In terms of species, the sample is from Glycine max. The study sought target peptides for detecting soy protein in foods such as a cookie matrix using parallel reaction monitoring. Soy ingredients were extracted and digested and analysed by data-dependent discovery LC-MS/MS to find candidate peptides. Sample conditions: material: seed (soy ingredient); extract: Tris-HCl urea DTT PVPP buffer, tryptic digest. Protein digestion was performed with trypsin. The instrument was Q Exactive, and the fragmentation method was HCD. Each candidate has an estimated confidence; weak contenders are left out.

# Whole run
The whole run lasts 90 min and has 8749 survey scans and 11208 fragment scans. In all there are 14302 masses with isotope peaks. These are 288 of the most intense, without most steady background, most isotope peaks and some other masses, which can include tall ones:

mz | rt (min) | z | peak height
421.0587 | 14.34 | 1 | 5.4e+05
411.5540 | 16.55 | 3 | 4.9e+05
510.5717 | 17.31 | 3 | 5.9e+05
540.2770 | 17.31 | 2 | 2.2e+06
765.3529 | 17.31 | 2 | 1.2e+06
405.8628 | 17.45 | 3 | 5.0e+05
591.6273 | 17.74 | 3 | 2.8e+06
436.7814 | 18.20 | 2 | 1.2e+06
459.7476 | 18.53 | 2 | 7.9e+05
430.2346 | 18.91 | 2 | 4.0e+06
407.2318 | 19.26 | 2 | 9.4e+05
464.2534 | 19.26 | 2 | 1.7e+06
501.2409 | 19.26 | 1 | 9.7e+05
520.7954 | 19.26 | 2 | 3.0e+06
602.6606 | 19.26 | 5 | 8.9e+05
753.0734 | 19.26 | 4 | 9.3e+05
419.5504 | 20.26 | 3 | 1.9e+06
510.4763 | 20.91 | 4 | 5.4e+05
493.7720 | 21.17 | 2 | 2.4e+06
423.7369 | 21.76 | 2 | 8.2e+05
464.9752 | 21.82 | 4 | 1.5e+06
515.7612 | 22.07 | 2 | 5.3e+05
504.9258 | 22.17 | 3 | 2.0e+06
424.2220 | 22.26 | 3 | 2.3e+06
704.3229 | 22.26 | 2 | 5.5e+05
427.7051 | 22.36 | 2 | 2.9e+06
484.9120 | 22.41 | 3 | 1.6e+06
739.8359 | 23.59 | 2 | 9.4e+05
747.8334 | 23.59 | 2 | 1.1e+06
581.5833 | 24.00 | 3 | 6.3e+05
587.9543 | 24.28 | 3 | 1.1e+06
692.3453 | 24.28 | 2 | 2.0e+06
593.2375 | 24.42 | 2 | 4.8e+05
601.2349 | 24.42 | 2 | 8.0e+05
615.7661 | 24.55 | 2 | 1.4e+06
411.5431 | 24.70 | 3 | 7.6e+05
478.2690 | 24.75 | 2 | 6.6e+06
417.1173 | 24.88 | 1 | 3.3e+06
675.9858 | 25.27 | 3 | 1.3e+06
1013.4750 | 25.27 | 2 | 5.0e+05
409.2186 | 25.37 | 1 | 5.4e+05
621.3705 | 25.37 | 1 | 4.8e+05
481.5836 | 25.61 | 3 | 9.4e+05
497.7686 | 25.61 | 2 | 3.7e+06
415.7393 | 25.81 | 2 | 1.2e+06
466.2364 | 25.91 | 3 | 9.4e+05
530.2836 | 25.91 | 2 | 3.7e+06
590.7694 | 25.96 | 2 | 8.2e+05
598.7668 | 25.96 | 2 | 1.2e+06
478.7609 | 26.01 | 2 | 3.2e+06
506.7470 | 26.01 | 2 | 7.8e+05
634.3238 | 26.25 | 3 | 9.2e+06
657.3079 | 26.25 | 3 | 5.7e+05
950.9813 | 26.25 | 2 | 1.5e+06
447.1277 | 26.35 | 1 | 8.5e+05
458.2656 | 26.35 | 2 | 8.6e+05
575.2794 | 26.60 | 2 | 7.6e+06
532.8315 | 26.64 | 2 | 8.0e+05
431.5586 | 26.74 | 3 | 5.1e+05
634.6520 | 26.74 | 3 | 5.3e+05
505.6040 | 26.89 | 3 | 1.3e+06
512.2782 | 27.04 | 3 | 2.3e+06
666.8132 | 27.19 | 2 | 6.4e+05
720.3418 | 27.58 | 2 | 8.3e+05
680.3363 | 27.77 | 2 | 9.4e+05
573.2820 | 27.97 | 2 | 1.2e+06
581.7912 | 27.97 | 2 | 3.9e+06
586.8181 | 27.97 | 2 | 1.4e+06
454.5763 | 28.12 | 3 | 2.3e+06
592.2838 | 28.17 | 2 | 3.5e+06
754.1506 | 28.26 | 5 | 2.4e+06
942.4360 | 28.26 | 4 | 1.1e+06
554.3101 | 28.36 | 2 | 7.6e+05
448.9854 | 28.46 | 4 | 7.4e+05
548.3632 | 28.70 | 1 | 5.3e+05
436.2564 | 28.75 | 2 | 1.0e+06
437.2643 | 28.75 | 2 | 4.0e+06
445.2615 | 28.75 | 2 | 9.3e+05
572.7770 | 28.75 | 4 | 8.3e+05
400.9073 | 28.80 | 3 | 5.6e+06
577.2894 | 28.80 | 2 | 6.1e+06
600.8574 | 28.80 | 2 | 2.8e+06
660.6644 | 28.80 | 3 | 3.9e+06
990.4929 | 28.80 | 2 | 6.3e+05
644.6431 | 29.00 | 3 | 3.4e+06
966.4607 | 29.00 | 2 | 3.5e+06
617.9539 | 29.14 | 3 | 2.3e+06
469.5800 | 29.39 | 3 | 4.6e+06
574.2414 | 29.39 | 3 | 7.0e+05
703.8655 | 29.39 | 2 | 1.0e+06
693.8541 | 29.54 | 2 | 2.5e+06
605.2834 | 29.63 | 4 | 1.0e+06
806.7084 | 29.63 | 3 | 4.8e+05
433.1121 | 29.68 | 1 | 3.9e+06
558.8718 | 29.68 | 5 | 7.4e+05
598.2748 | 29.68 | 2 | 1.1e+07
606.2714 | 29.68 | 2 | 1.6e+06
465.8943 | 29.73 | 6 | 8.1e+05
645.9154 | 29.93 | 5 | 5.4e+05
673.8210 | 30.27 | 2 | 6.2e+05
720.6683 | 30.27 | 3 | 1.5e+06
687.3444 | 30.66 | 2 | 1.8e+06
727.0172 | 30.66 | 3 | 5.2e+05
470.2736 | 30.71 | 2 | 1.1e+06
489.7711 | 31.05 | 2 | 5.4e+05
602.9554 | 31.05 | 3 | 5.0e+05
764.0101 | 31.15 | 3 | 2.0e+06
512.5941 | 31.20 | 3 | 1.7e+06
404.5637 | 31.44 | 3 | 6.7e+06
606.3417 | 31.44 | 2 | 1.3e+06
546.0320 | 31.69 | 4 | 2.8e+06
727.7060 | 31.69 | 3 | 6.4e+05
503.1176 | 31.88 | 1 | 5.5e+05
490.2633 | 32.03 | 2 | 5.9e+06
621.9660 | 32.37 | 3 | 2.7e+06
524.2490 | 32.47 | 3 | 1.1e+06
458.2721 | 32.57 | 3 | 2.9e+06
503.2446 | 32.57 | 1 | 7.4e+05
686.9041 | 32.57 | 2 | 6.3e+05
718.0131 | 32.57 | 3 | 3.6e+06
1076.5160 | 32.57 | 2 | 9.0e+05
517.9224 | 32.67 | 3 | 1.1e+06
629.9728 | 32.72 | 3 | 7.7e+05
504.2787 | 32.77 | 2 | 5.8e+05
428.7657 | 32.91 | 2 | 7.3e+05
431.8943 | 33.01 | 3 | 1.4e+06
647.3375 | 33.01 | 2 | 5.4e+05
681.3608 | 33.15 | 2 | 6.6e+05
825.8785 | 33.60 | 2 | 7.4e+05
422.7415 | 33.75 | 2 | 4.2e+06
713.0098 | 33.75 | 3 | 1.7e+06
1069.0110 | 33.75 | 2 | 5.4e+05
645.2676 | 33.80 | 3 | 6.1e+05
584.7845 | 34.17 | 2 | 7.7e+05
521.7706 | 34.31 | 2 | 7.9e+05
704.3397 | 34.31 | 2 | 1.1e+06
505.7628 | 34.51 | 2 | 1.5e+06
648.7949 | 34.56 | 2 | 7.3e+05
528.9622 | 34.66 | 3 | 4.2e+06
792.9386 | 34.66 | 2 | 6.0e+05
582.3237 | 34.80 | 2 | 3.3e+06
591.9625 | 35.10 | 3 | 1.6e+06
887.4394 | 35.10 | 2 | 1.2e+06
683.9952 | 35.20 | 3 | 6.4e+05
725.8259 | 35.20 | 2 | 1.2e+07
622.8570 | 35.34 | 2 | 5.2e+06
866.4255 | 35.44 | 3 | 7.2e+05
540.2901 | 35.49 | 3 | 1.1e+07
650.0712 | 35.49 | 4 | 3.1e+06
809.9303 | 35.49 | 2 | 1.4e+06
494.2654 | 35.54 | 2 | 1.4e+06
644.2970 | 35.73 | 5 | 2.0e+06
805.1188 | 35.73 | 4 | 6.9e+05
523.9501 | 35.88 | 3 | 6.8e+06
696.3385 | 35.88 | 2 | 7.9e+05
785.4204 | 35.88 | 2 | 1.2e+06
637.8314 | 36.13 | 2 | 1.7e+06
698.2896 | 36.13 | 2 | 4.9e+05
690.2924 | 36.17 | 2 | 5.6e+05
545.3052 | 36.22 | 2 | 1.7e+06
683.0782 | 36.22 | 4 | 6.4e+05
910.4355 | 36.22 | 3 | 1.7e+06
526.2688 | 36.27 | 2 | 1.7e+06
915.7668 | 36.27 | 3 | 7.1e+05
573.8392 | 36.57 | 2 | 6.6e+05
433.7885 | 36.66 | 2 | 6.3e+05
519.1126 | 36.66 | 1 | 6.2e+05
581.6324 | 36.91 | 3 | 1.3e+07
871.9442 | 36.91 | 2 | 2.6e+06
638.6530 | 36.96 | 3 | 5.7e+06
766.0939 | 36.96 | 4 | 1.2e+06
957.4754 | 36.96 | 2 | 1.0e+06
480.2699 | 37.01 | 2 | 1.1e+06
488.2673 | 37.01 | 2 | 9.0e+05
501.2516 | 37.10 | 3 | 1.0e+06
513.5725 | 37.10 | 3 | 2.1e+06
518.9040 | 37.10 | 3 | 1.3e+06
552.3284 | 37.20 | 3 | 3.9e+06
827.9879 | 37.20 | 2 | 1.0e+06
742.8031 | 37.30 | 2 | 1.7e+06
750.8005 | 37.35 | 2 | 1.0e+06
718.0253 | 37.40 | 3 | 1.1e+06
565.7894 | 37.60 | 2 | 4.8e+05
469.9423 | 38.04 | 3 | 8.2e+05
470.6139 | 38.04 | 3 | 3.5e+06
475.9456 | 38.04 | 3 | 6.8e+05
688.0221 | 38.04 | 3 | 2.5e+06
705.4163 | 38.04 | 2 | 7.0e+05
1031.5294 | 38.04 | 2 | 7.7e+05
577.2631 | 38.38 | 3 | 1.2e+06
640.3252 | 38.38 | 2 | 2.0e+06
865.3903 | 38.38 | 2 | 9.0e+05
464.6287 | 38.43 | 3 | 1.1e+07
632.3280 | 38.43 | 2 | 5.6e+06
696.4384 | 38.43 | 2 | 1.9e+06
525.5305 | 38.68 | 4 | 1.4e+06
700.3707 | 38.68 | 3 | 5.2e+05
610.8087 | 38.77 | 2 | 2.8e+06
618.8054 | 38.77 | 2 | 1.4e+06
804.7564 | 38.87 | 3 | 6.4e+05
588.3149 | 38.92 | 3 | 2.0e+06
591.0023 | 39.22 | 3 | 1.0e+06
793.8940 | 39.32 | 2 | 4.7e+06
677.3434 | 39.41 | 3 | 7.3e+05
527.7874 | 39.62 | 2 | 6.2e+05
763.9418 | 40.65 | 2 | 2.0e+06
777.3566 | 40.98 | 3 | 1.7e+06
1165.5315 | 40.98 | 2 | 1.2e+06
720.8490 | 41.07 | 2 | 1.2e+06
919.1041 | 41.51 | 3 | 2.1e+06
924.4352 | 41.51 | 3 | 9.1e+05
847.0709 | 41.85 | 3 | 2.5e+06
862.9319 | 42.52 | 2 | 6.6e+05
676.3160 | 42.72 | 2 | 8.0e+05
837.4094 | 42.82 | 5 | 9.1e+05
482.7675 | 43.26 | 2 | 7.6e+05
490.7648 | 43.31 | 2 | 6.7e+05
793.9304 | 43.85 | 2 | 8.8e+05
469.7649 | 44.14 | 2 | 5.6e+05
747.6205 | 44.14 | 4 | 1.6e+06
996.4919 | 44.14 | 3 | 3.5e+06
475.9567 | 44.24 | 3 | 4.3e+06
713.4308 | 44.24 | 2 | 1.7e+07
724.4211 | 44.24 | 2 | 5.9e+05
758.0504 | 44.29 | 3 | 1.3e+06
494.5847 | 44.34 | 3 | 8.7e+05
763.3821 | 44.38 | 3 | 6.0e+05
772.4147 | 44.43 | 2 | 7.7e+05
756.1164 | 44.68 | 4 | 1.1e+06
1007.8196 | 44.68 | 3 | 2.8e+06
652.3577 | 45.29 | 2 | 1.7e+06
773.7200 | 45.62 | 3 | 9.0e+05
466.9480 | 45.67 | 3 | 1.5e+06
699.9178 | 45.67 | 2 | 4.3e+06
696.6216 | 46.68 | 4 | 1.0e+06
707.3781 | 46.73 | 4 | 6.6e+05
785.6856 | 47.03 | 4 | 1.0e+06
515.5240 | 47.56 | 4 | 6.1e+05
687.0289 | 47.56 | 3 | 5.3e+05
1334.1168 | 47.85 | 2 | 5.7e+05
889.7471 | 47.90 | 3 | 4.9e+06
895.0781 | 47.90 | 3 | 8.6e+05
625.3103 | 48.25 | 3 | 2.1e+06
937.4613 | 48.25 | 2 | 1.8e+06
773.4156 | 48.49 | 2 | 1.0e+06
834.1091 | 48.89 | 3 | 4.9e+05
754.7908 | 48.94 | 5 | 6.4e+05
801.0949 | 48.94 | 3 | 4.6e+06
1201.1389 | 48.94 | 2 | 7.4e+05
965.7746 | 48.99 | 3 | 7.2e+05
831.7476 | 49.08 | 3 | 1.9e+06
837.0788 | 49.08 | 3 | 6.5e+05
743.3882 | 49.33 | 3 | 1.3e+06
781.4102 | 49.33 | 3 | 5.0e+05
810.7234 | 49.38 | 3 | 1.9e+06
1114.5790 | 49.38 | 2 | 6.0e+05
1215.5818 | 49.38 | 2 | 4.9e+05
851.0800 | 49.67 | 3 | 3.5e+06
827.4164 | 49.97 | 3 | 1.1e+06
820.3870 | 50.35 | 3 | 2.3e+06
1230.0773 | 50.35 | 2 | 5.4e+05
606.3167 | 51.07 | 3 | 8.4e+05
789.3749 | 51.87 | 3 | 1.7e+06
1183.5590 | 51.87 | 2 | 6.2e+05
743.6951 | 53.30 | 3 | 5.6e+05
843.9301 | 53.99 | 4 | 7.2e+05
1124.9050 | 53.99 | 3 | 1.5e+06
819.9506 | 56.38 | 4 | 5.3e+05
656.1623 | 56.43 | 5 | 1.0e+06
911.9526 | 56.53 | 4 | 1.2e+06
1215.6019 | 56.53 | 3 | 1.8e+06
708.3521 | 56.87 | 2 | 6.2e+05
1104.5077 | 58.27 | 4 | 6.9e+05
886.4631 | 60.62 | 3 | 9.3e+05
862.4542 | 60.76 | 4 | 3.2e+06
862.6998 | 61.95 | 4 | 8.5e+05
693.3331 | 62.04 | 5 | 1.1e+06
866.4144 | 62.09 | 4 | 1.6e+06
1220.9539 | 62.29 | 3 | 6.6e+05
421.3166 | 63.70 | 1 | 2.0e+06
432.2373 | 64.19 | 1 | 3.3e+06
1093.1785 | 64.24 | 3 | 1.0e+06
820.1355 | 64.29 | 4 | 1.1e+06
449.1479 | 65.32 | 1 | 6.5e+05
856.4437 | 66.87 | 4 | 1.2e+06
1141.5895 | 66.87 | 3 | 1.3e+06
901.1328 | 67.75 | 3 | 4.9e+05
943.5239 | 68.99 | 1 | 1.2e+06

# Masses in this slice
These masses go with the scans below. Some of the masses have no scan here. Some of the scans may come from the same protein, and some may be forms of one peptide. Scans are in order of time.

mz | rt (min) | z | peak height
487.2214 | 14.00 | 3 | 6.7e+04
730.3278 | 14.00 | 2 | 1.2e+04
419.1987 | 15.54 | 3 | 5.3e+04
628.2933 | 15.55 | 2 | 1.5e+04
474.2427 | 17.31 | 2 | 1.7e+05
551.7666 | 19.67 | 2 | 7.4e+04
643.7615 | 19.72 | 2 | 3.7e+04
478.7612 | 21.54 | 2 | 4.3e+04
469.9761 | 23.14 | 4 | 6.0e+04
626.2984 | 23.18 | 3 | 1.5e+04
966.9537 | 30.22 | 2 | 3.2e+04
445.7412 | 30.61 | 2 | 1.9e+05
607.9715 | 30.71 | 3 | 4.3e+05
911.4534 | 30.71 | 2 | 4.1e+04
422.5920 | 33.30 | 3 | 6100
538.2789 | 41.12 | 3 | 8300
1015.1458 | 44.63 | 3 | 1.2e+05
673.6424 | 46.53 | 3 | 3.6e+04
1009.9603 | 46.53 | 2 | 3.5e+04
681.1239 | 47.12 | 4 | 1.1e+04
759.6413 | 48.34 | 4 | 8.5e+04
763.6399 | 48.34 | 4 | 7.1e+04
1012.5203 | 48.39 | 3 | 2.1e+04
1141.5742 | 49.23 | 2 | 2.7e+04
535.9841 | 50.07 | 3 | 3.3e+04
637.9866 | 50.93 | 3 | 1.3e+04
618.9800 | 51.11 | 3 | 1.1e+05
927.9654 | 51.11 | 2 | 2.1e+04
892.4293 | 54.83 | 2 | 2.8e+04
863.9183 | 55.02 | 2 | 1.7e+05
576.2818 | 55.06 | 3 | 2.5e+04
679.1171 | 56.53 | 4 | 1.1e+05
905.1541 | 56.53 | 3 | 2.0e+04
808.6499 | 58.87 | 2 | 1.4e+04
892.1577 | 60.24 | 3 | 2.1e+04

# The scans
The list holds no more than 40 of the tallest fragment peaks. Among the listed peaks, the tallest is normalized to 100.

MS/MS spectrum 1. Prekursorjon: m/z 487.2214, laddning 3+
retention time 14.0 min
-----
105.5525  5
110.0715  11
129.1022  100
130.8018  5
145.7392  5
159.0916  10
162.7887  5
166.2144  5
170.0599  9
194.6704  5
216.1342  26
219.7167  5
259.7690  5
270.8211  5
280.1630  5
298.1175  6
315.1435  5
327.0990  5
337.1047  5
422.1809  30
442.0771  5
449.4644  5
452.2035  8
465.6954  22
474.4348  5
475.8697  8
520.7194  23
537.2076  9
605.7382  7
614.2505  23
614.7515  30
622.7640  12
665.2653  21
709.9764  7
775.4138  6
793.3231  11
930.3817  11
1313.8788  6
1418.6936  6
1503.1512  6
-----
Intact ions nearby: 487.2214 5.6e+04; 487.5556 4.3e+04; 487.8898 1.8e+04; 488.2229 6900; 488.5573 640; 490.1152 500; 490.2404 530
ID: KSSPENADNNNNR
Assignment confidence: 0.60
Protein: Glutaredoxin domain-containing protein (LOC100802583, I1LCK1), if the peptide is right
Peak assignments: {"y(11)-NH3²⁺ iso1": 614.7515, "b(2)": 216.1342, "b(10)-NH3²⁺": 520.7194, "y(11)-NH3²⁺": 614.2505, "y(11)²⁺": 622.7640}

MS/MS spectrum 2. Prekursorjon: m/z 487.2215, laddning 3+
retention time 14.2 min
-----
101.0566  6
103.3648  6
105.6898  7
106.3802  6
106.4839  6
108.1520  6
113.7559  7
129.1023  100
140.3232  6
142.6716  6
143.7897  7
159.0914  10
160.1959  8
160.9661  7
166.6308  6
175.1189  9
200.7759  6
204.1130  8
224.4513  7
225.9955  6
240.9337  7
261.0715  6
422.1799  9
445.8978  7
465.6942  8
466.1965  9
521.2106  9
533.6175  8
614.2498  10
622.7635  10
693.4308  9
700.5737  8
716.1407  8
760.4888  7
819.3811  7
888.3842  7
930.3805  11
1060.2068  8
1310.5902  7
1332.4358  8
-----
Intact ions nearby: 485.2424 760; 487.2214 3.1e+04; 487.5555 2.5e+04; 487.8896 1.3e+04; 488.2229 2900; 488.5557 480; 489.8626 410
ID: KSSPENADNNNNR
Assignment confidence: 0.90
Protein: Glutaredoxin domain-containing protein (LOC100802583, I1LCK1)
Peak assignments: {"y(11)-NH3²⁺": 614.2498, "y(11)²⁺": 622.7635, "y(1)": 175.1189, "y(8)²⁺": 466.1965}

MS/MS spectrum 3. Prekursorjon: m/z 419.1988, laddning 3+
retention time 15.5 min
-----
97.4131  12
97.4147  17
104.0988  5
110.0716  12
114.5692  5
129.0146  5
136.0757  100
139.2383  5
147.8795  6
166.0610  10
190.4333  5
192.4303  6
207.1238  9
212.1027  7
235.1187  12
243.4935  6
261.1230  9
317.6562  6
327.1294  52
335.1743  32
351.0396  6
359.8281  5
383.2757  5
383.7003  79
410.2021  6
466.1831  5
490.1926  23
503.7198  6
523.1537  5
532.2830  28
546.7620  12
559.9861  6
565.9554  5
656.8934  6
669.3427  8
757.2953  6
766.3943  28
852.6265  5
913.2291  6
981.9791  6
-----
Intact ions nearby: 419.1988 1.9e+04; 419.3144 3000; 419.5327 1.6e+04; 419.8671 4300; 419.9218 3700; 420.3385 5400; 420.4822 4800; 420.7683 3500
ID: YPNDPHQQTR
Assignment confidence: 0.99
Protein: Oleosin (LOC100306353, C6SZ13)
Peak assignments: {"Imm-Y": 136.0757, "y(6)²⁺": 383.7003, "int. PND": 327.1294, "y(5)²⁺": 335.1743, "y(6)": 766.3943, "y(4)": 532.2830, "b(4)": 490.1926, "int. PH": 235.1187, "Imm-H": 110.0716, "y(9)²⁺": 546.7620, "b(2)": 261.1230, "int. PH-CO": 207.1238, "y(5)": 669.3427, "int. PN": 212.1027}

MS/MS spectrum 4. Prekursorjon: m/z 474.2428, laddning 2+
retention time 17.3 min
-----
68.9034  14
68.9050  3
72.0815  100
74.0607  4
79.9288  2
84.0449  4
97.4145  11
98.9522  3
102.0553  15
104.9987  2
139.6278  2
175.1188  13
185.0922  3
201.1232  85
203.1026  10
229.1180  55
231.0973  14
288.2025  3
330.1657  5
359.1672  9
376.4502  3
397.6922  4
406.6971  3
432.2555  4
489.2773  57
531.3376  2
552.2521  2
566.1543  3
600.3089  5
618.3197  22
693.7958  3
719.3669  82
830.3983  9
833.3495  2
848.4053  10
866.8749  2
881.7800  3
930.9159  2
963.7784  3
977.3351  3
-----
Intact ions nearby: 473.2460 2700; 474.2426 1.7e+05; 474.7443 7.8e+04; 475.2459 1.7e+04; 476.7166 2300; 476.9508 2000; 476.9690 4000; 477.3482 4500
ID: VETEGGSIR
Assignment confidence: 0.99
Protein: Cupin type-1 domain-containing protein (GLYMA_02G145700, I1JF86)
Peak assignments: {"Imm-V": 72.0815, "a(2)": 201.1232, "y(7)": 719.3669, "y(5)": 489.2773, "b(2)": 229.1180, "y(6)": 618.3197, "Imm-E": 102.0553, "int. ET": 231.0973, "y(1)": 175.1188, "int. ET-CO": 203.1026, "y(8)": 848.4053, "y(8)-H2O": 830.3983, "y(6)-H2O": 600.3089, "b(3)": 330.1657, "y(4)": 432.2555, "Imm-E-H2O": 84.0449, "Imm-T": 74.0607, "y(2)": 288.2025}

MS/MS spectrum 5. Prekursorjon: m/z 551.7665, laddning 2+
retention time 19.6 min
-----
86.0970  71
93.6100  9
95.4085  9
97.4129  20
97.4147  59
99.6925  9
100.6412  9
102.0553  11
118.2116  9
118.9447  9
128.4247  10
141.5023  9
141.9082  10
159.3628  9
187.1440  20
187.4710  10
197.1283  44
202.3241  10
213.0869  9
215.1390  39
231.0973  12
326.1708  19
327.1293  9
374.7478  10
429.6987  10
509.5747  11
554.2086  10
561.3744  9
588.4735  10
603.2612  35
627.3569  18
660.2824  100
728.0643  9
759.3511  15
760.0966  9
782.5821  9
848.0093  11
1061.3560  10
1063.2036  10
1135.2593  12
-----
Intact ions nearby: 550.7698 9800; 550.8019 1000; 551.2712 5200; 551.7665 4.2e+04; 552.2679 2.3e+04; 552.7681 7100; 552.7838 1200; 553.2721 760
ID: LTEVGPDDEK
Assignment confidence: 0.90
Protein: Cupin type-1 domain-containing protein (GLYMA_02G145700, I1JF86)
Peak assignments: {"y(6)": 660.2824, "Imm-L/I": 86.0970, "b(2)-H2O": 197.1283, "b(2)": 215.1390, "y(5)": 603.2612, "a(2)": 187.1440, "b(3)-H2O": 326.1708, "y(7)": 759.3511, "int. TE": 231.0973, "Imm-E": 102.0553, "int. PD": 213.0869}

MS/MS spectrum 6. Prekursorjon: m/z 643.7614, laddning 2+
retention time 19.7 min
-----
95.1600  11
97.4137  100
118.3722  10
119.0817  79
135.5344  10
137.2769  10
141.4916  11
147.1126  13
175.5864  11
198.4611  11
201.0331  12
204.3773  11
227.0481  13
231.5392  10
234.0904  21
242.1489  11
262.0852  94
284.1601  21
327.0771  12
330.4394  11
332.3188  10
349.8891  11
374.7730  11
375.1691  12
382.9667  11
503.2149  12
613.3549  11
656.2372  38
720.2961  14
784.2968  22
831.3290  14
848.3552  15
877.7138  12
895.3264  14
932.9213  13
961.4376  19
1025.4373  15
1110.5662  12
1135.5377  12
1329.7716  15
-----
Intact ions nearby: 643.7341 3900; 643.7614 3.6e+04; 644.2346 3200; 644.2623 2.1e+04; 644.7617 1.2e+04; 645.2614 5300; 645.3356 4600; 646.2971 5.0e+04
ID: TC[Carbamidomethyl]LQQC[Carbamidomethyl]DSM[Oxidation]K
Assignment confidence: 0.99
Protein: Cupin type-1 domain-containing protein (GLYMA_02G145700, I1JF86)
Peak assignments: {"b(2)": 262.0852, "y(5)": 656.2372, "y(6)": 784.2968, "a(2)": 234.0904, "y(8)-CH4SO": 961.4376, "y(7)-CH4SO": 848.3552, "y(8)": 1025.4373, "y(7)-NH3": 895.3264, "y(6)-CH4SO": 720.2961, "y(1)": 147.1126, "b(3)": 375.1691}

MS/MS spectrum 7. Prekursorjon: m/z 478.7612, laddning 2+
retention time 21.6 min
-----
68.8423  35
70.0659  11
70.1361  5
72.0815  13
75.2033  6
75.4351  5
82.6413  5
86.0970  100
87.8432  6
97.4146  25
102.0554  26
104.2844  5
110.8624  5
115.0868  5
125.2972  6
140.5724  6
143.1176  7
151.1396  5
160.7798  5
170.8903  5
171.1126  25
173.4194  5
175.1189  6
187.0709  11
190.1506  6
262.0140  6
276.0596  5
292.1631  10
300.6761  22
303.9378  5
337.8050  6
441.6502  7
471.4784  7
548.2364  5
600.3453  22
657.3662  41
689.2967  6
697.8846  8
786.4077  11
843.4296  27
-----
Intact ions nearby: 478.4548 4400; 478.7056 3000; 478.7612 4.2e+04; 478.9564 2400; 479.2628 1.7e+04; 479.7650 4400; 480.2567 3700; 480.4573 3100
ID: LGEGPQISR
Assignment confidence: 0.99
Protein: Uncharacterized protein (LOC100788468, I1JSX0)
Peak assignments: {"Imm-L/I": 86.0970, "y(6)": 657.3662, "y(8)": 843.4296, "Imm-E": 102.0554, "b(2)": 171.1126, "y(5)": 600.3453, "y(5)²⁺": 300.6761, "y(7)": 786.4077, "int. GE": 187.0709, "Imm-P": 70.0659, "y(5)-NH3²⁺": 292.1631, "a(2)": 143.1176, "y(1)": 175.1189}

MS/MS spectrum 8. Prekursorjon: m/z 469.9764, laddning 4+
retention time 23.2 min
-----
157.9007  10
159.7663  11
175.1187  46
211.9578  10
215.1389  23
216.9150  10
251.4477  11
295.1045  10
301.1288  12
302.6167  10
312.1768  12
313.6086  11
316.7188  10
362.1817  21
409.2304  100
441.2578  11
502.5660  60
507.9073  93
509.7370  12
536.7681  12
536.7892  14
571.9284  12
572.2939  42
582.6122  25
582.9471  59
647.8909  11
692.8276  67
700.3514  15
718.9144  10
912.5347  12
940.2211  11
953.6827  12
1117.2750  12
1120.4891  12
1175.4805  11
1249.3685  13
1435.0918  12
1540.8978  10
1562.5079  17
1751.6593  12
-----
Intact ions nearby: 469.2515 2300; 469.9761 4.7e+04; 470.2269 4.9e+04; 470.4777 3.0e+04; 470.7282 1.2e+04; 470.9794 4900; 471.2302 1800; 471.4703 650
ID: [Acetyl]-AELHYQQQHQYPHR
Assignment confidence: 0.99
Protein: a variant or close relative of Oleosin (LOC100306353, C6SZ13)
Peak assignments: {"y(3)": 409.2304, "y(11)³⁺": 507.9073, "y(10)²⁺": 692.8276, "y(1)": 175.1187, "y(4)": 572.2939, "y(5)": 700.3514, "y(2)": 312.1768, "int. HY": 301.1288}

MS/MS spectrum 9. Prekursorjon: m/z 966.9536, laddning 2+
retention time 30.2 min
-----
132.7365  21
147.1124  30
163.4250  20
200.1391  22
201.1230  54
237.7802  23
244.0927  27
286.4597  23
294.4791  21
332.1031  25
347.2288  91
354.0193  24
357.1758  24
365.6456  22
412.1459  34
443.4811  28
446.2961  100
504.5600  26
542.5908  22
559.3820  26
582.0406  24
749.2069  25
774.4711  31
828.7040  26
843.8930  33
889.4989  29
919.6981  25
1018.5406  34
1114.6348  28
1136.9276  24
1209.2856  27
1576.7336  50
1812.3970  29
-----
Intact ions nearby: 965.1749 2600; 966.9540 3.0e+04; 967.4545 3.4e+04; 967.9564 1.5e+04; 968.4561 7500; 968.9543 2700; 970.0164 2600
ID: no reliable match

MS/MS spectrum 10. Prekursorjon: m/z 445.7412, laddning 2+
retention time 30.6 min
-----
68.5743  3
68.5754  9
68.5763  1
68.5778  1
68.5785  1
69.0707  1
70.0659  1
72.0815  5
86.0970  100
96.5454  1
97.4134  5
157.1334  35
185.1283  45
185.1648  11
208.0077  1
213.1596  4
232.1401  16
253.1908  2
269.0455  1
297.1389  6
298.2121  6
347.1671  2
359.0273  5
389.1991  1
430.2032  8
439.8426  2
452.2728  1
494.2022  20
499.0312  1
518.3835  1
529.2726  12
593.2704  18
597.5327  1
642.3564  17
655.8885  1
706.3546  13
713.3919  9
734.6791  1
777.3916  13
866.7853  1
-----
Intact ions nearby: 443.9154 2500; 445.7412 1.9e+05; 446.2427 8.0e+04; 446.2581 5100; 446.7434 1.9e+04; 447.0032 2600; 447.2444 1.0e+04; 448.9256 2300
ID: IALVM[Oxidation]DGR
Assignment confidence: 0.99
Protein: Cupin type-1 domain-containing protein (GLYMA_02G145700, I1JF86)
Peak assignments: {"Imm-L/I": 86.0970, "b(2)": 185.1283, "a(2)": 157.1334, "y(4)": 494.2022, "y(5)": 593.2704, "y(6)-CH4SO": 642.3564, "y(2)": 232.1401, "y(6)": 706.3546, "y(7)": 777.3916, "y(5)-CH4SO": 529.2726, "int. LV-CO": 185.1648, "y(7)-CH4SO": 713.3919, "y(4)-CH4SO": 430.2032, "b(3)": 298.2121, "y(5)²⁺": 297.1389, "Imm-V": 72.0815, "int. LV": 213.1596, "y(3)": 347.1671, "y(7)²⁺": 389.1991}

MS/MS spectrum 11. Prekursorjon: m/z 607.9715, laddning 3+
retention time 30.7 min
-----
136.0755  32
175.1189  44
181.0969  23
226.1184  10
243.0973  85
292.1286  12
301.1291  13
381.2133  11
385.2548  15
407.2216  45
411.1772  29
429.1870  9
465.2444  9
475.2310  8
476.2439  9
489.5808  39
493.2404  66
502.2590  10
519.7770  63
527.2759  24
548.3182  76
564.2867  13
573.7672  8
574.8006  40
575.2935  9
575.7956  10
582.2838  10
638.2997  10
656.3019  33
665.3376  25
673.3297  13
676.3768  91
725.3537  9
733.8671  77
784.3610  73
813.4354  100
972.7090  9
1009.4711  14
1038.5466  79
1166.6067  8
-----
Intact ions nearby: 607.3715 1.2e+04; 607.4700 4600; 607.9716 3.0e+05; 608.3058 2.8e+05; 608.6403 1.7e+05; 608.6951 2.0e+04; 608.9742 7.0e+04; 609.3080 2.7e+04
ID: [Acetyl]-AELHYQPQHQYPLR
Assignment confidence: 0.99
Protein: Oleosin (LOC100306353, C6SZ13)
Peak assignments: {"y(6)": 813.4354, "y(5)": 676.3768, "b(2)": 243.0973, "y(8)": 1038.5466, "y(11)²⁺": 733.8671, "y(4)": 548.3182, "b(6)": 784.3610, "b(4)": 493.2404, "y(8)²⁺": 519.7770, "y(6)²⁺": 407.2216, "y(1)": 175.1189, "y(11)³⁺": 489.5808, "b(5)": 656.3019, "Imm-Y": 136.0755, "y(10)²⁺": 665.3376, "y(12)³⁺": 527.2759, "y(3)": 385.2548, "b(8)": 1009.4711, "int. HY": 301.1291, "int. YQ": 292.1286, "y(9)-NH3²⁺ iso1": 575.7956, "int. QP": 226.1184, "a(4)": 465.2444, "int. HYQ": 429.1870, "y(9)-NH3²⁺": 575.2935, "y(11)-NH3²⁺": 725.3537, "b(4)-H2O": 475.2310, "y(9)": 1166.6067, "b(9)²⁺": 573.7672}

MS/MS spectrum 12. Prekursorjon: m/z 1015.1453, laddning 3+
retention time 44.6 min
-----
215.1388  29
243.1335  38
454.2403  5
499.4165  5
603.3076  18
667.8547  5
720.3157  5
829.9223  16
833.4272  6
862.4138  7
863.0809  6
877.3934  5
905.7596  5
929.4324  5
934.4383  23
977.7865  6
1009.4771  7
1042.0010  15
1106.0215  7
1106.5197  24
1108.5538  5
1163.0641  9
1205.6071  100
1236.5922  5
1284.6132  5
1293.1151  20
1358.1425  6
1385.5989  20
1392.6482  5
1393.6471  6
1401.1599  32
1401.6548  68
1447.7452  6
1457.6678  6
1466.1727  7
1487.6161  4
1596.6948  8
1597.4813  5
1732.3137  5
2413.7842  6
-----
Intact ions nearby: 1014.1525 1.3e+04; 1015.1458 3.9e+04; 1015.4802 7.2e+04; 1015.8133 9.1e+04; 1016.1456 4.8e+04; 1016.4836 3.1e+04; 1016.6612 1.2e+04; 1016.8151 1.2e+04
ID: VC[Carbamidomethyl]SFDEKLLLHHDDDLATSDSEVEIR
Assignment confidence: 0.50
Protein: non-specific serine/threonine protein kinase (LOC100807567, I1K3Z8), if the peptide is right
Peak assignments: {"b(10)": 1205.6071, "y(10)": 1106.5197, "y(8)": 934.4383, "b(10)²⁺": 603.3076, "y(24)²⁺": 1392.6482}

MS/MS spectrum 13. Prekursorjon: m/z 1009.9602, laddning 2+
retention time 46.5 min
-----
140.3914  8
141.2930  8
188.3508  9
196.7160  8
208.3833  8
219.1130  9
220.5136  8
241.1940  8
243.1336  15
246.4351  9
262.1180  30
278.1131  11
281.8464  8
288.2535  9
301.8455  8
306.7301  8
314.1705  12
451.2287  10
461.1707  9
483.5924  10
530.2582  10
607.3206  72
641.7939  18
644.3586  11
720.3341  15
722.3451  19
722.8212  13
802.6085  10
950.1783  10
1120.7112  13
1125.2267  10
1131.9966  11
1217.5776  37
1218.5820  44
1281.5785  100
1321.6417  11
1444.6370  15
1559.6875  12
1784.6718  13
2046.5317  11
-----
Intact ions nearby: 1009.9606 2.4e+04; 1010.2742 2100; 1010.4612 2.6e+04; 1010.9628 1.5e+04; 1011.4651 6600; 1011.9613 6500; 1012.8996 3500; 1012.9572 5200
ID: ELAFNYPSEM[Oxidation]VN[Deamidated]GVFER
Assignment confidence: 0.90
Protein: Cupin type-1 domain-containing protein (GLYMA_02G145700, I1JF86)
Peak assignments: {"y(11)": 1281.5785, "y(5)": 607.3206, "y(11)-CH4SO iso1": 1218.5820, "y(11)-CH4SO": 1217.5776, "int. FN": 262.1180, "y(6)": 722.3451, "y(12)": 1444.6370, "b(2)": 243.1336, "b(6)-H2O": 720.3341, "y(12)²⁺": 722.8212, "b(3)": 314.1705, "int. NY": 278.1131, "y(3)": 451.2287, "int. AF": 219.1130, "int. PSEM[Oxidation]": 461.1707}

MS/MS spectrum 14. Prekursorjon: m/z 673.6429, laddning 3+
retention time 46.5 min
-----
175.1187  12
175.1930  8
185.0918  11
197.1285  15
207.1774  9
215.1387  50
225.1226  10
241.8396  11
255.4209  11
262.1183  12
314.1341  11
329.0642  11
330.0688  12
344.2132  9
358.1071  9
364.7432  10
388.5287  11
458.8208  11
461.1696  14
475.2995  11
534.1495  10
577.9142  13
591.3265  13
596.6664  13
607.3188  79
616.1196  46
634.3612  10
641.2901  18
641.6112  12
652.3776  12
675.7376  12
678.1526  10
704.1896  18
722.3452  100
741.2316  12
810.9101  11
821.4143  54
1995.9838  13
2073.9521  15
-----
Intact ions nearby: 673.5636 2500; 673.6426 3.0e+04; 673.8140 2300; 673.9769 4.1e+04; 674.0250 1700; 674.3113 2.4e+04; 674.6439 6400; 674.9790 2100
ID: ELAFNYPSEM[Oxidation]VN[Deamidated]GVFER
Assignment confidence: 0.90
Protein: Cupin type-1 domain-containing protein (GLYMA_02G145700, I1JF86)
Peak assignments: {"y(6)": 722.3452, "y(5)": 607.3188, "y(7)": 821.4143, "a(2)": 215.1387, "y(11)²⁺": 641.2901, "int. PSEM[Oxidation]": 461.1696, "int. FN": 262.1183, "y(1)": 175.1187, "int. PSE": 314.1341, "int. PS": 185.0918, "b(2)-H2O": 225.1226}

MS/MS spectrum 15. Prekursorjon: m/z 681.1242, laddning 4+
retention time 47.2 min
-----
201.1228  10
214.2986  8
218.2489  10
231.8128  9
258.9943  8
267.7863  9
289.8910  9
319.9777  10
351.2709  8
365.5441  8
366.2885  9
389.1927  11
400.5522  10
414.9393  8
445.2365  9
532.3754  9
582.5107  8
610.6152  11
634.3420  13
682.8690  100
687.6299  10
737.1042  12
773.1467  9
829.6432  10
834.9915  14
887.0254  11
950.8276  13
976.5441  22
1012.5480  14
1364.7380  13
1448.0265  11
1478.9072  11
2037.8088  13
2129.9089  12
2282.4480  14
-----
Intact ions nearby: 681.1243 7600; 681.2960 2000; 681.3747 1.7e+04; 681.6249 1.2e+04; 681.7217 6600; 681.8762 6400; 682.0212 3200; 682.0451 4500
ID: ISADLKPGMVFVVPPGHPFVTIASNK
Assignment confidence: 0.60
Protein: Cupin type-1 domain-containing protein (GLYMA_02G145700, I1JF86), if the peptide is right
Peak assignments: {"y(13)²⁺": 682.8690, "y(9)": 976.5441, "b(10)": 1012.5480, "y(13)": 1364.7380, "y(12)²⁺": 634.3420, "int. PPGH": 389.1927, "b(2)": 201.1228}

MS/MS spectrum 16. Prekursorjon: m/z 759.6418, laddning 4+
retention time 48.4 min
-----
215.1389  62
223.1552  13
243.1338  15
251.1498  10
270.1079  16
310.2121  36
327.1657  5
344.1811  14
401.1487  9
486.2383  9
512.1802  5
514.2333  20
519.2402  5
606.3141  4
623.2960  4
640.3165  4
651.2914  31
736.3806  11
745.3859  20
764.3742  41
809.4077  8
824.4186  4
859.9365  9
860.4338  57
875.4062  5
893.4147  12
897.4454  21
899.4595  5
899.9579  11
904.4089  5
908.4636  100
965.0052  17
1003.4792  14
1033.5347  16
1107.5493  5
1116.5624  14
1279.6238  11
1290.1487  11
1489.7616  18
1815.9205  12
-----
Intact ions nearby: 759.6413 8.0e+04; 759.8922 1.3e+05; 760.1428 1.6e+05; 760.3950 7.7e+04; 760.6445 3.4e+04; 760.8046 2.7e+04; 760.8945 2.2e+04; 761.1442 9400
ID: ITLEPGDMIHIPAGTPLYIVNRDENEK
Assignment confidence: 0.99
Protein: Cupin type-1 domain-containing protein (GLYMA_02G145700, I1JF86)
Peak assignments: {"y(16)²⁺": 908.4636, "b(2)": 215.1389, "y(23)³⁺": 860.4338, "b(3)-H2O": 310.2121, "int. PGDMIH": 651.2914, "y(12)²⁺": 745.3859, "int. PGDMI": 514.2333, "y(12)": 1489.7616, "y(17)²⁺": 965.0052, "y(18)²⁺": 1033.5347, "int. PGD": 270.1079, "int. LE": 243.1338, "int. TLE": 344.1811, "y(9)": 1116.5624, "y(8)": 1003.4792, "int. IH-CO": 223.1552, "y(16)": 1815.9205, "y(10)": 1279.6238, "y(12)-H2O²⁺": 736.3806, "y(16)-NH3²⁺": 899.9579, "y(23)²⁺": 1290.1487, "int. IH": 251.1498, "int. PGDM": 401.1487, "y(15)²⁺": 859.9365, "y(7)": 904.4089, "y(16)-H2O²⁺": 899.4595, "b(10)": 1107.5493, "y(4)": 519.2402, "int. PAGT": 327.1657, "y(14)²⁺": 824.4186, "y(10)²⁺": 640.3165}

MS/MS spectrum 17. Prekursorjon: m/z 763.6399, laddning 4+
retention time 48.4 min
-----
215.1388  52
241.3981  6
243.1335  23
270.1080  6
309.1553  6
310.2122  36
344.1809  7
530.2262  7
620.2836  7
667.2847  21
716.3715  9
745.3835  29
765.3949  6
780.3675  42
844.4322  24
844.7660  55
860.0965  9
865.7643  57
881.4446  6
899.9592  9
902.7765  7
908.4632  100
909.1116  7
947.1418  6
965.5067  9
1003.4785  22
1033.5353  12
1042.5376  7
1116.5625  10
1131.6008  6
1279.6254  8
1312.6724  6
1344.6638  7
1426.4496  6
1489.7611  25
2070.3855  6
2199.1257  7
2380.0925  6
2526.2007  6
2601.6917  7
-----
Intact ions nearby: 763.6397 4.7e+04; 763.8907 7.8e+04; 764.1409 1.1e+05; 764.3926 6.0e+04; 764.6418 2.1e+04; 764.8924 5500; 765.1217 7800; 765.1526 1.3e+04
Against scan 16, this peptide measures about 15.99 Da heavier. Recurring here: scan 16's b(2), y(8), y(9), y(10), y(12), y(12)²⁺, y(16)²⁺ and y(18)²⁺. Shifted by that mass, divided by the ion's charge: that scan's y(23)³⁺ to 865.7643.
ID: ITLEPGDM[Oxidation]IHIPAGTPLYIVNRDENEK
Assignment confidence: 0.85
Protein: Cupin type-1 domain-containing protein (GLYMA_02G145700, I1JF86)
Peak assignments: {"y(16)²⁺": 908.4632, "y(23)³⁺": 865.7643, "b(2)": 215.1388, "b(3)-H2O": 310.2122, "y(12)²⁺": 745.3835, "y(12)": 1489.7611, "int. LE": 243.1335, "y(8)": 1003.4785, "int. PGDM[Oxidation]IH": 667.2847, "y(18)²⁺": 1033.5353, "y(9)": 1116.5625, "y(16)-NH3²⁺": 899.9592, "y(10)": 1279.6254, "int. TLE": 344.1809, "int. PGDM[Oxidation]I": 530.2262, "b(21)²⁺": 1131.6008, "int. PGD": 270.1080}

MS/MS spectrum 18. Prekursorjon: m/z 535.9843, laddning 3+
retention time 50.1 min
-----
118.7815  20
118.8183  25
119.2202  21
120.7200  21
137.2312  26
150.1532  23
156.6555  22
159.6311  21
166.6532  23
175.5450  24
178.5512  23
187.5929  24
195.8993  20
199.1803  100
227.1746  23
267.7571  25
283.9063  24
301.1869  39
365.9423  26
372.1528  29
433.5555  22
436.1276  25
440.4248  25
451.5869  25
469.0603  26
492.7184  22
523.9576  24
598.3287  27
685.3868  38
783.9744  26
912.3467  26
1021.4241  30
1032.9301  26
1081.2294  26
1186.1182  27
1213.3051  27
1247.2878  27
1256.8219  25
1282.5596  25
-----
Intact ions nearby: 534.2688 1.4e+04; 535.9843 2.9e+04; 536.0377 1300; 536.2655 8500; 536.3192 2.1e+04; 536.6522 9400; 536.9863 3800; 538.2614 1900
ID: LLLAM[Oxidation]LHIPVSTPGK
Assignment confidence: 0.90
Protein: Cupin type-1 domain-containing protein (GLYMA_02G145700, I1JF86)
Peak assignments: {"a(2)": 199.1803, "y(3)": 301.1869, "y(7)": 685.3868, "y(11)²⁺": 598.3287, "b(2)": 227.1746}

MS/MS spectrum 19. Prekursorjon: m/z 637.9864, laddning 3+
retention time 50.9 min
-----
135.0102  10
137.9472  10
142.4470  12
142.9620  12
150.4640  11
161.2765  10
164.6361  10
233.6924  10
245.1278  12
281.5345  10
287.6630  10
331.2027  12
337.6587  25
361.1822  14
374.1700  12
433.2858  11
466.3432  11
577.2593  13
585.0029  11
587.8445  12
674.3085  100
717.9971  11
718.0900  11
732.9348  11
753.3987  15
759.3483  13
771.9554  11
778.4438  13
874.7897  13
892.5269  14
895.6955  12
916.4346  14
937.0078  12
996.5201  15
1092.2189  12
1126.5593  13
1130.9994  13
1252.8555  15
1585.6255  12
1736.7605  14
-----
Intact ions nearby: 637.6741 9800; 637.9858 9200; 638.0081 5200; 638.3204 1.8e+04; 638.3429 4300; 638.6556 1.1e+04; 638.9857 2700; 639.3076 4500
ID: KESLFFPFELPSEE[Carbamidomethyl]R
Assignment confidence: 0.35
Protein: Cupin type-1 domain-containing protein (GLYMA_02G145700, I1JF86), if the peptide is right
Peak assignments: {"y(5)": 674.3085, "y(5)²⁺": 337.6587, "b(8)": 996.5201, "y(2)": 361.1822, "y(7)": 916.4346, "y(4)": 577.2593, "int. PFE": 374.1700}

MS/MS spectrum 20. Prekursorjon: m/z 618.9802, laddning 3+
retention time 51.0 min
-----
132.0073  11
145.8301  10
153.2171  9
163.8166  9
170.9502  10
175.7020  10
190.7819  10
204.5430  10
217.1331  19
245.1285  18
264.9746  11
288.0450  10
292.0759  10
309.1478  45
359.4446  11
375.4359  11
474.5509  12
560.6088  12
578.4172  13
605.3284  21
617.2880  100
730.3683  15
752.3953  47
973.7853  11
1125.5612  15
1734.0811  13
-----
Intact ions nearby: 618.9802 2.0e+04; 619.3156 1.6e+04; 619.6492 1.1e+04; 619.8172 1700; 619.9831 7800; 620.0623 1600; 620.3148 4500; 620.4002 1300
ID: KESLFFPFELPSEER
Assignment confidence: 0.90
Protein: Cupin type-1 domain-containing protein (GLYMA_02G145700, I1JF86)
Peak assignments: {"y(5)": 617.2880, "b(6)": 752.3953, "y(5)²⁺": 309.1478, "b(5)": 605.3284, "int. FP-CO": 217.1331, "int. FP": 245.1285, "b(9)": 1125.5612, "y(6)": 730.3683}

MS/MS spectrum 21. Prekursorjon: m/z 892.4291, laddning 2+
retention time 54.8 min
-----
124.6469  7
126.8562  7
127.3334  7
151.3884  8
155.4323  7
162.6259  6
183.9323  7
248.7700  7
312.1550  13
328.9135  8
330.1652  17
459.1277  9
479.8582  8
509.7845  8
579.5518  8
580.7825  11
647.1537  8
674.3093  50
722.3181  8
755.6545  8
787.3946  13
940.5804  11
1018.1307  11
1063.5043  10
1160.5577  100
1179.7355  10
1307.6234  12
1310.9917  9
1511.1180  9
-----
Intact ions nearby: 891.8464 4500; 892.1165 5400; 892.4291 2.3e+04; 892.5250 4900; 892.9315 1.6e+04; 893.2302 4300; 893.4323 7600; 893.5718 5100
ID: ESLFFPFELPSEE[Carbamidomethyl]R
Assignment confidence: 0.20
Other contenders: ESLFFPFELPSE[Carbamidomethyl]ER (confidence 0.20)
Positional isomers that this scan does not fully resolve.
Protein: Cupin type-1 domain-containing protein (GLYMA_02G145700, I1JF86), if the peptide is right
Peak assignments (best match): {"y(9)": 1160.5577, "y(5)": 674.3093, "b(3)": 330.1652, "y(6)": 787.3946, "b(3)-H2O": 312.1550, "y(10)": 1307.6234, "y(9)²⁺": 580.7825, "y(8)": 1063.5043}

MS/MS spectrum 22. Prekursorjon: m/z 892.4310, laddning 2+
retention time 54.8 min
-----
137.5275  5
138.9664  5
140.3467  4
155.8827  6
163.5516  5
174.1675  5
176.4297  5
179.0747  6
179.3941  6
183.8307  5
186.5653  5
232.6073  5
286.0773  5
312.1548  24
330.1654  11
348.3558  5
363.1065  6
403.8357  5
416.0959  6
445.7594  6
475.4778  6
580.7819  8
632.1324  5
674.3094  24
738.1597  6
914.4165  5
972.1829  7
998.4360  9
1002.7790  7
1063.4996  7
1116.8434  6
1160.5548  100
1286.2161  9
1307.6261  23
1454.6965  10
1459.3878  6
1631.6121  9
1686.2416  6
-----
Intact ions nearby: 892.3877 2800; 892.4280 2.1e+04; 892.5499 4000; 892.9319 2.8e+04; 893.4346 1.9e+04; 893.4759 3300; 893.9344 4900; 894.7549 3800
ID: ESLFFPFELPSEE[Carbamidomethyl]R
Assignment confidence: 0.20
Other contenders: ESLFFPFELPSE[Carbamidomethyl]ER (confidence 0.20)
Positional isomers that this scan does not fully resolve.
Protein: Cupin type-1 domain-containing protein (GLYMA_02G145700, I1JF86), if the peptide is right
Peak assignments (best match): {"y(9)": 1160.5548, "b(3)-H2O": 312.1548, "y(5)": 674.3094, "y(10)": 1307.6261, "b(3)": 330.1654, "y(11)": 1454.6965, "y(9)²⁺": 580.7819, "y(8)": 1063.4996}

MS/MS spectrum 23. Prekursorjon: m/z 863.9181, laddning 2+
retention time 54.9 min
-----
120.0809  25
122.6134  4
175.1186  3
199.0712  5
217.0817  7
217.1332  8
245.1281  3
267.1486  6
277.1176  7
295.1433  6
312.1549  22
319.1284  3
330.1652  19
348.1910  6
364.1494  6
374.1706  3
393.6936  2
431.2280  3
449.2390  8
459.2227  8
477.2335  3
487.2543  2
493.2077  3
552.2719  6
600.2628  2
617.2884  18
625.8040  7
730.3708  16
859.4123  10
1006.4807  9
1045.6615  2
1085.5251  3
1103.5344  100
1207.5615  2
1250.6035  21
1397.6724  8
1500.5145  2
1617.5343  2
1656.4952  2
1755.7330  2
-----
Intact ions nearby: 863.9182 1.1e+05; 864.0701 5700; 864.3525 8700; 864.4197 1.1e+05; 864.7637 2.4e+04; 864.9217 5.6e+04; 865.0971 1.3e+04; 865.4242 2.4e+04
Relative to scan 20, this peptide measures about 128.10 Da lighter. The peaks in common include that scan's y(5) and y(6). Moved by the same mass: that scan's b(5) to 477.2335 (b(4) here).
ID: ESLFFPFELPSEER
Assignment confidence: 0.99
Protein: Cupin type-1 domain-containing protein (GLYMA_02G145700, I1JF86)
Peak assignments: {"y(9)": 1103.5344, "Imm-F": 120.0809, "b(3)-H2O": 312.1549, "y(10)": 1250.6035, "b(3)": 330.1652, "y(5)": 617.2884, "y(6)": 730.3708, "y(7)": 859.4123, "y(8)": 1006.4807, "y(11)": 1397.6724, "a(4)": 449.2390, "b(4)-H2O": 459.2227, "int. FP-CO": 217.1332, "int. FE": 277.1176, "b(2)": 217.0817, "y(10)²⁺": 625.8040, "int. FF": 295.1433, "y(9)²⁺": 552.2719, "int. SLF": 348.1910, "int. FF-CO": 267.1486, "b(2)-H2O": 199.0712, "int. FP": 245.1281, "int. PFE": 374.1706, "y(1)": 175.1186, "y(9)-H2O": 1085.5251, "b(4)": 477.2335, "int. PFEL": 487.2543, "y(5)-NH3": 600.2628}

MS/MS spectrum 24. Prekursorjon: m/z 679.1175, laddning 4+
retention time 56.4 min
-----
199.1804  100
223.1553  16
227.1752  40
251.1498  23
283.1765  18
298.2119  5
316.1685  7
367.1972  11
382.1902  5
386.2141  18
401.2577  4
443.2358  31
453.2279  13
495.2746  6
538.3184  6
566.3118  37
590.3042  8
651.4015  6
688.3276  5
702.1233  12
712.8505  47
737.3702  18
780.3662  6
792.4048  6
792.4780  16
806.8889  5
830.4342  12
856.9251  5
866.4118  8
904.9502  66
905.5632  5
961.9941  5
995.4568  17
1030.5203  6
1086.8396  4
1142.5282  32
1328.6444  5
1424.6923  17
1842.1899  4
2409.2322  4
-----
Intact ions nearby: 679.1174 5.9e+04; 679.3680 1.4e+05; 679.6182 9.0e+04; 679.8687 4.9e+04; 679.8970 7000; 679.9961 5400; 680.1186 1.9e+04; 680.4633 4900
ID: LLLAMLHIPVSTPGKFEEFFGPGGR
Assignment confidence: 0.99
Protein: Cupin type-1 domain-containing protein (GLYMA_02G145700, I1JF86)
Peak assignments: {"a(2)": 199.1804, "y(17)²⁺": 904.9502, "y(13)²⁺": 712.8505, "b(2)": 227.1752, "y(10)": 1142.5282, "y(5)": 443.2358, "int. LH": 251.1498, "int. PGK": 283.1765, "y(7)": 737.3702, "y(4)": 386.2141, "y(9)": 995.4568, "y(13)": 1424.6923, "int. LH-CO": 223.1553, "b(7)": 792.4780, "int. AMLH": 453.2279, "y(8)": 866.4118, "y(6)": 590.3042, "int. LAM": 316.1685, "int. MLHI": 495.2746, "int. MLH": 382.1902, "y(15)²⁺": 806.8889, "int. LLA": 298.2119, "int. PGKFEE": 688.3276, "b(8)": 905.5632}

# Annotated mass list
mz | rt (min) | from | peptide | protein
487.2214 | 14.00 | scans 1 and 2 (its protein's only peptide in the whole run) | KSSPENADNNNNR | Glutaredoxin domain-containing protein (I1LCK1) (rests on one peptide)
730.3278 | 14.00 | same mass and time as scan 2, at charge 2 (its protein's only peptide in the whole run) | KSSPENADNNNNR | Glutaredoxin domain-containing protein (I1LCK1) (rests on one peptide)
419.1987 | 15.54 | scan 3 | YPNDPHQQTR | Oleosin (C6SZ13)
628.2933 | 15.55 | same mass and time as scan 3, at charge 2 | YPNDPHQQTR | Oleosin (C6SZ13)
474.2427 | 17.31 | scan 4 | VETEGGSIR | Cupin type-1 domain-containing protein (I1JF86)
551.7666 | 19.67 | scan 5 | LTEVGPDDEK | Cupin type-1 domain-containing protein (I1JF86)
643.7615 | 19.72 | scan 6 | TC[Carbamidomethyl]LQQC[Carbamidomethyl]DSM[Oxidation]K | Cupin type-1 domain-containing protein (I1JF86)
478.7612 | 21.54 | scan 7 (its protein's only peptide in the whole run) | LGEGPQISR | Uncharacterized protein (I1JSX0) (rests on one peptide)
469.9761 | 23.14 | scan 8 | [Acetyl]-AELHYQQQHQYPHR | a variant or close relative of Oleosin (C6SZ13)
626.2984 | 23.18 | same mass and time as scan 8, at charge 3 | [Acetyl]-AELHYQQQHQYPHR | a variant or close relative of Oleosin (C6SZ13)
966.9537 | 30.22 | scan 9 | not assigned | -
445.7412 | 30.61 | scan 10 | IALVM[Oxidation]DGR | Cupin type-1 domain-containing protein (I1JF86)
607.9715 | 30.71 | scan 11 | [Acetyl]-AELHYQPQHQYPLR | Oleosin (C6SZ13)
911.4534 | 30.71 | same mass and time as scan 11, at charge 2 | [Acetyl]-AELHYQPQHQYPLR | Oleosin (C6SZ13)
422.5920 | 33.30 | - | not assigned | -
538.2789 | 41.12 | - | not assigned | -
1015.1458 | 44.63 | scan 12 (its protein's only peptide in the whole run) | VC[Carbamidomethyl]SFDEKLLLHHDDDLATSDSEVEIR (uncertain) | non-specific serine/threonine protein kinase (I1K3Z8), if the peptide is right (rests on one peptide)
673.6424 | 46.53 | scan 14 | ELAFNYPSEM[Oxidation]VN[Deamidated]GVFER | Cupin type-1 domain-containing protein (I1JF86)
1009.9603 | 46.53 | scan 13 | ELAFNYPSEM[Oxidation]VN[Deamidated]GVFER | Cupin type-1 domain-containing protein (I1JF86)
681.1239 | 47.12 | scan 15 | ISADLKPGMVFVVPPGHPFVTIASNK (uncertain) | Cupin type-1 domain-containing protein (I1JF86), if the peptide is right
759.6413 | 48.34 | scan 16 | ITLEPGDMIHIPAGTPLYIVNRDENEK | Cupin type-1 domain-containing protein (I1JF86)
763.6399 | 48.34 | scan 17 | ITLEPGDM[Oxidation]IHIPAGTPLYIVNRDENEK | Cupin type-1 domain-containing protein (I1JF86)
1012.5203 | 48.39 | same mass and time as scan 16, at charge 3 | ITLEPGDMIHIPAGTPLYIVNRDENEK | Cupin type-1 domain-containing protein (I1JF86)
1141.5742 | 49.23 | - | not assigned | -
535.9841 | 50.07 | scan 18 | LLLAM[Oxidation]LHIPVSTPGK | Cupin type-1 domain-containing protein (I1JF86)
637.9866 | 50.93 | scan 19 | KESLFFPFELPSEE[Carbamidomethyl]R (only a guess) | Cupin type-1 domain-containing protein (I1JF86), if the peptide is right
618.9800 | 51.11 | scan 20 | KESLFFPFELPSEER | Cupin type-1 domain-containing protein (I1JF86)
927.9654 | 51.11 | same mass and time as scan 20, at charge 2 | KESLFFPFELPSEER | Cupin type-1 domain-containing protein (I1JF86)
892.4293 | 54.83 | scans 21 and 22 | ESLFFPFELPSEE[Carbamidomethyl]R (only a guess) | Cupin type-1 domain-containing protein (I1JF86), if the peptide is right
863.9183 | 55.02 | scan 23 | ESLFFPFELPSEER | Cupin type-1 domain-containing protein (I1JF86)
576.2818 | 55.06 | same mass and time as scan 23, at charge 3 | ESLFFPFELPSEER | Cupin type-1 domain-containing protein (I1JF86)
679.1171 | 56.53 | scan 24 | LLLAMLHIPVSTPGKFEEFFGPGGR | Cupin type-1 domain-containing protein (I1JF86)
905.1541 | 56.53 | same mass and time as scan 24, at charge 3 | LLLAMLHIPVSTPGKFEEFFGPGGR | Cupin type-1 domain-containing protein (I1JF86)
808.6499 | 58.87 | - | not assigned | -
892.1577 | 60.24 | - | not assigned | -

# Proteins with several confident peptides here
- Scans 3, 8 and 11: 3 peptides of Oleosin (LOC100306353, C6SZ13) or of its close relatives.
- Scans 4, 5, 6, 10, 13, 14, 16, 17, 18, 20, 23 and 24: 10 peptides of Cupin type-1 domain-containing protein (GLYMA_02G145700, I1JF86). These scans cover residues 76-85, 128-136, 198-249, 332-341, 373-380 and 469-500 of its 506 residues. Scans 15, 19, 21 and 22 may belong here too.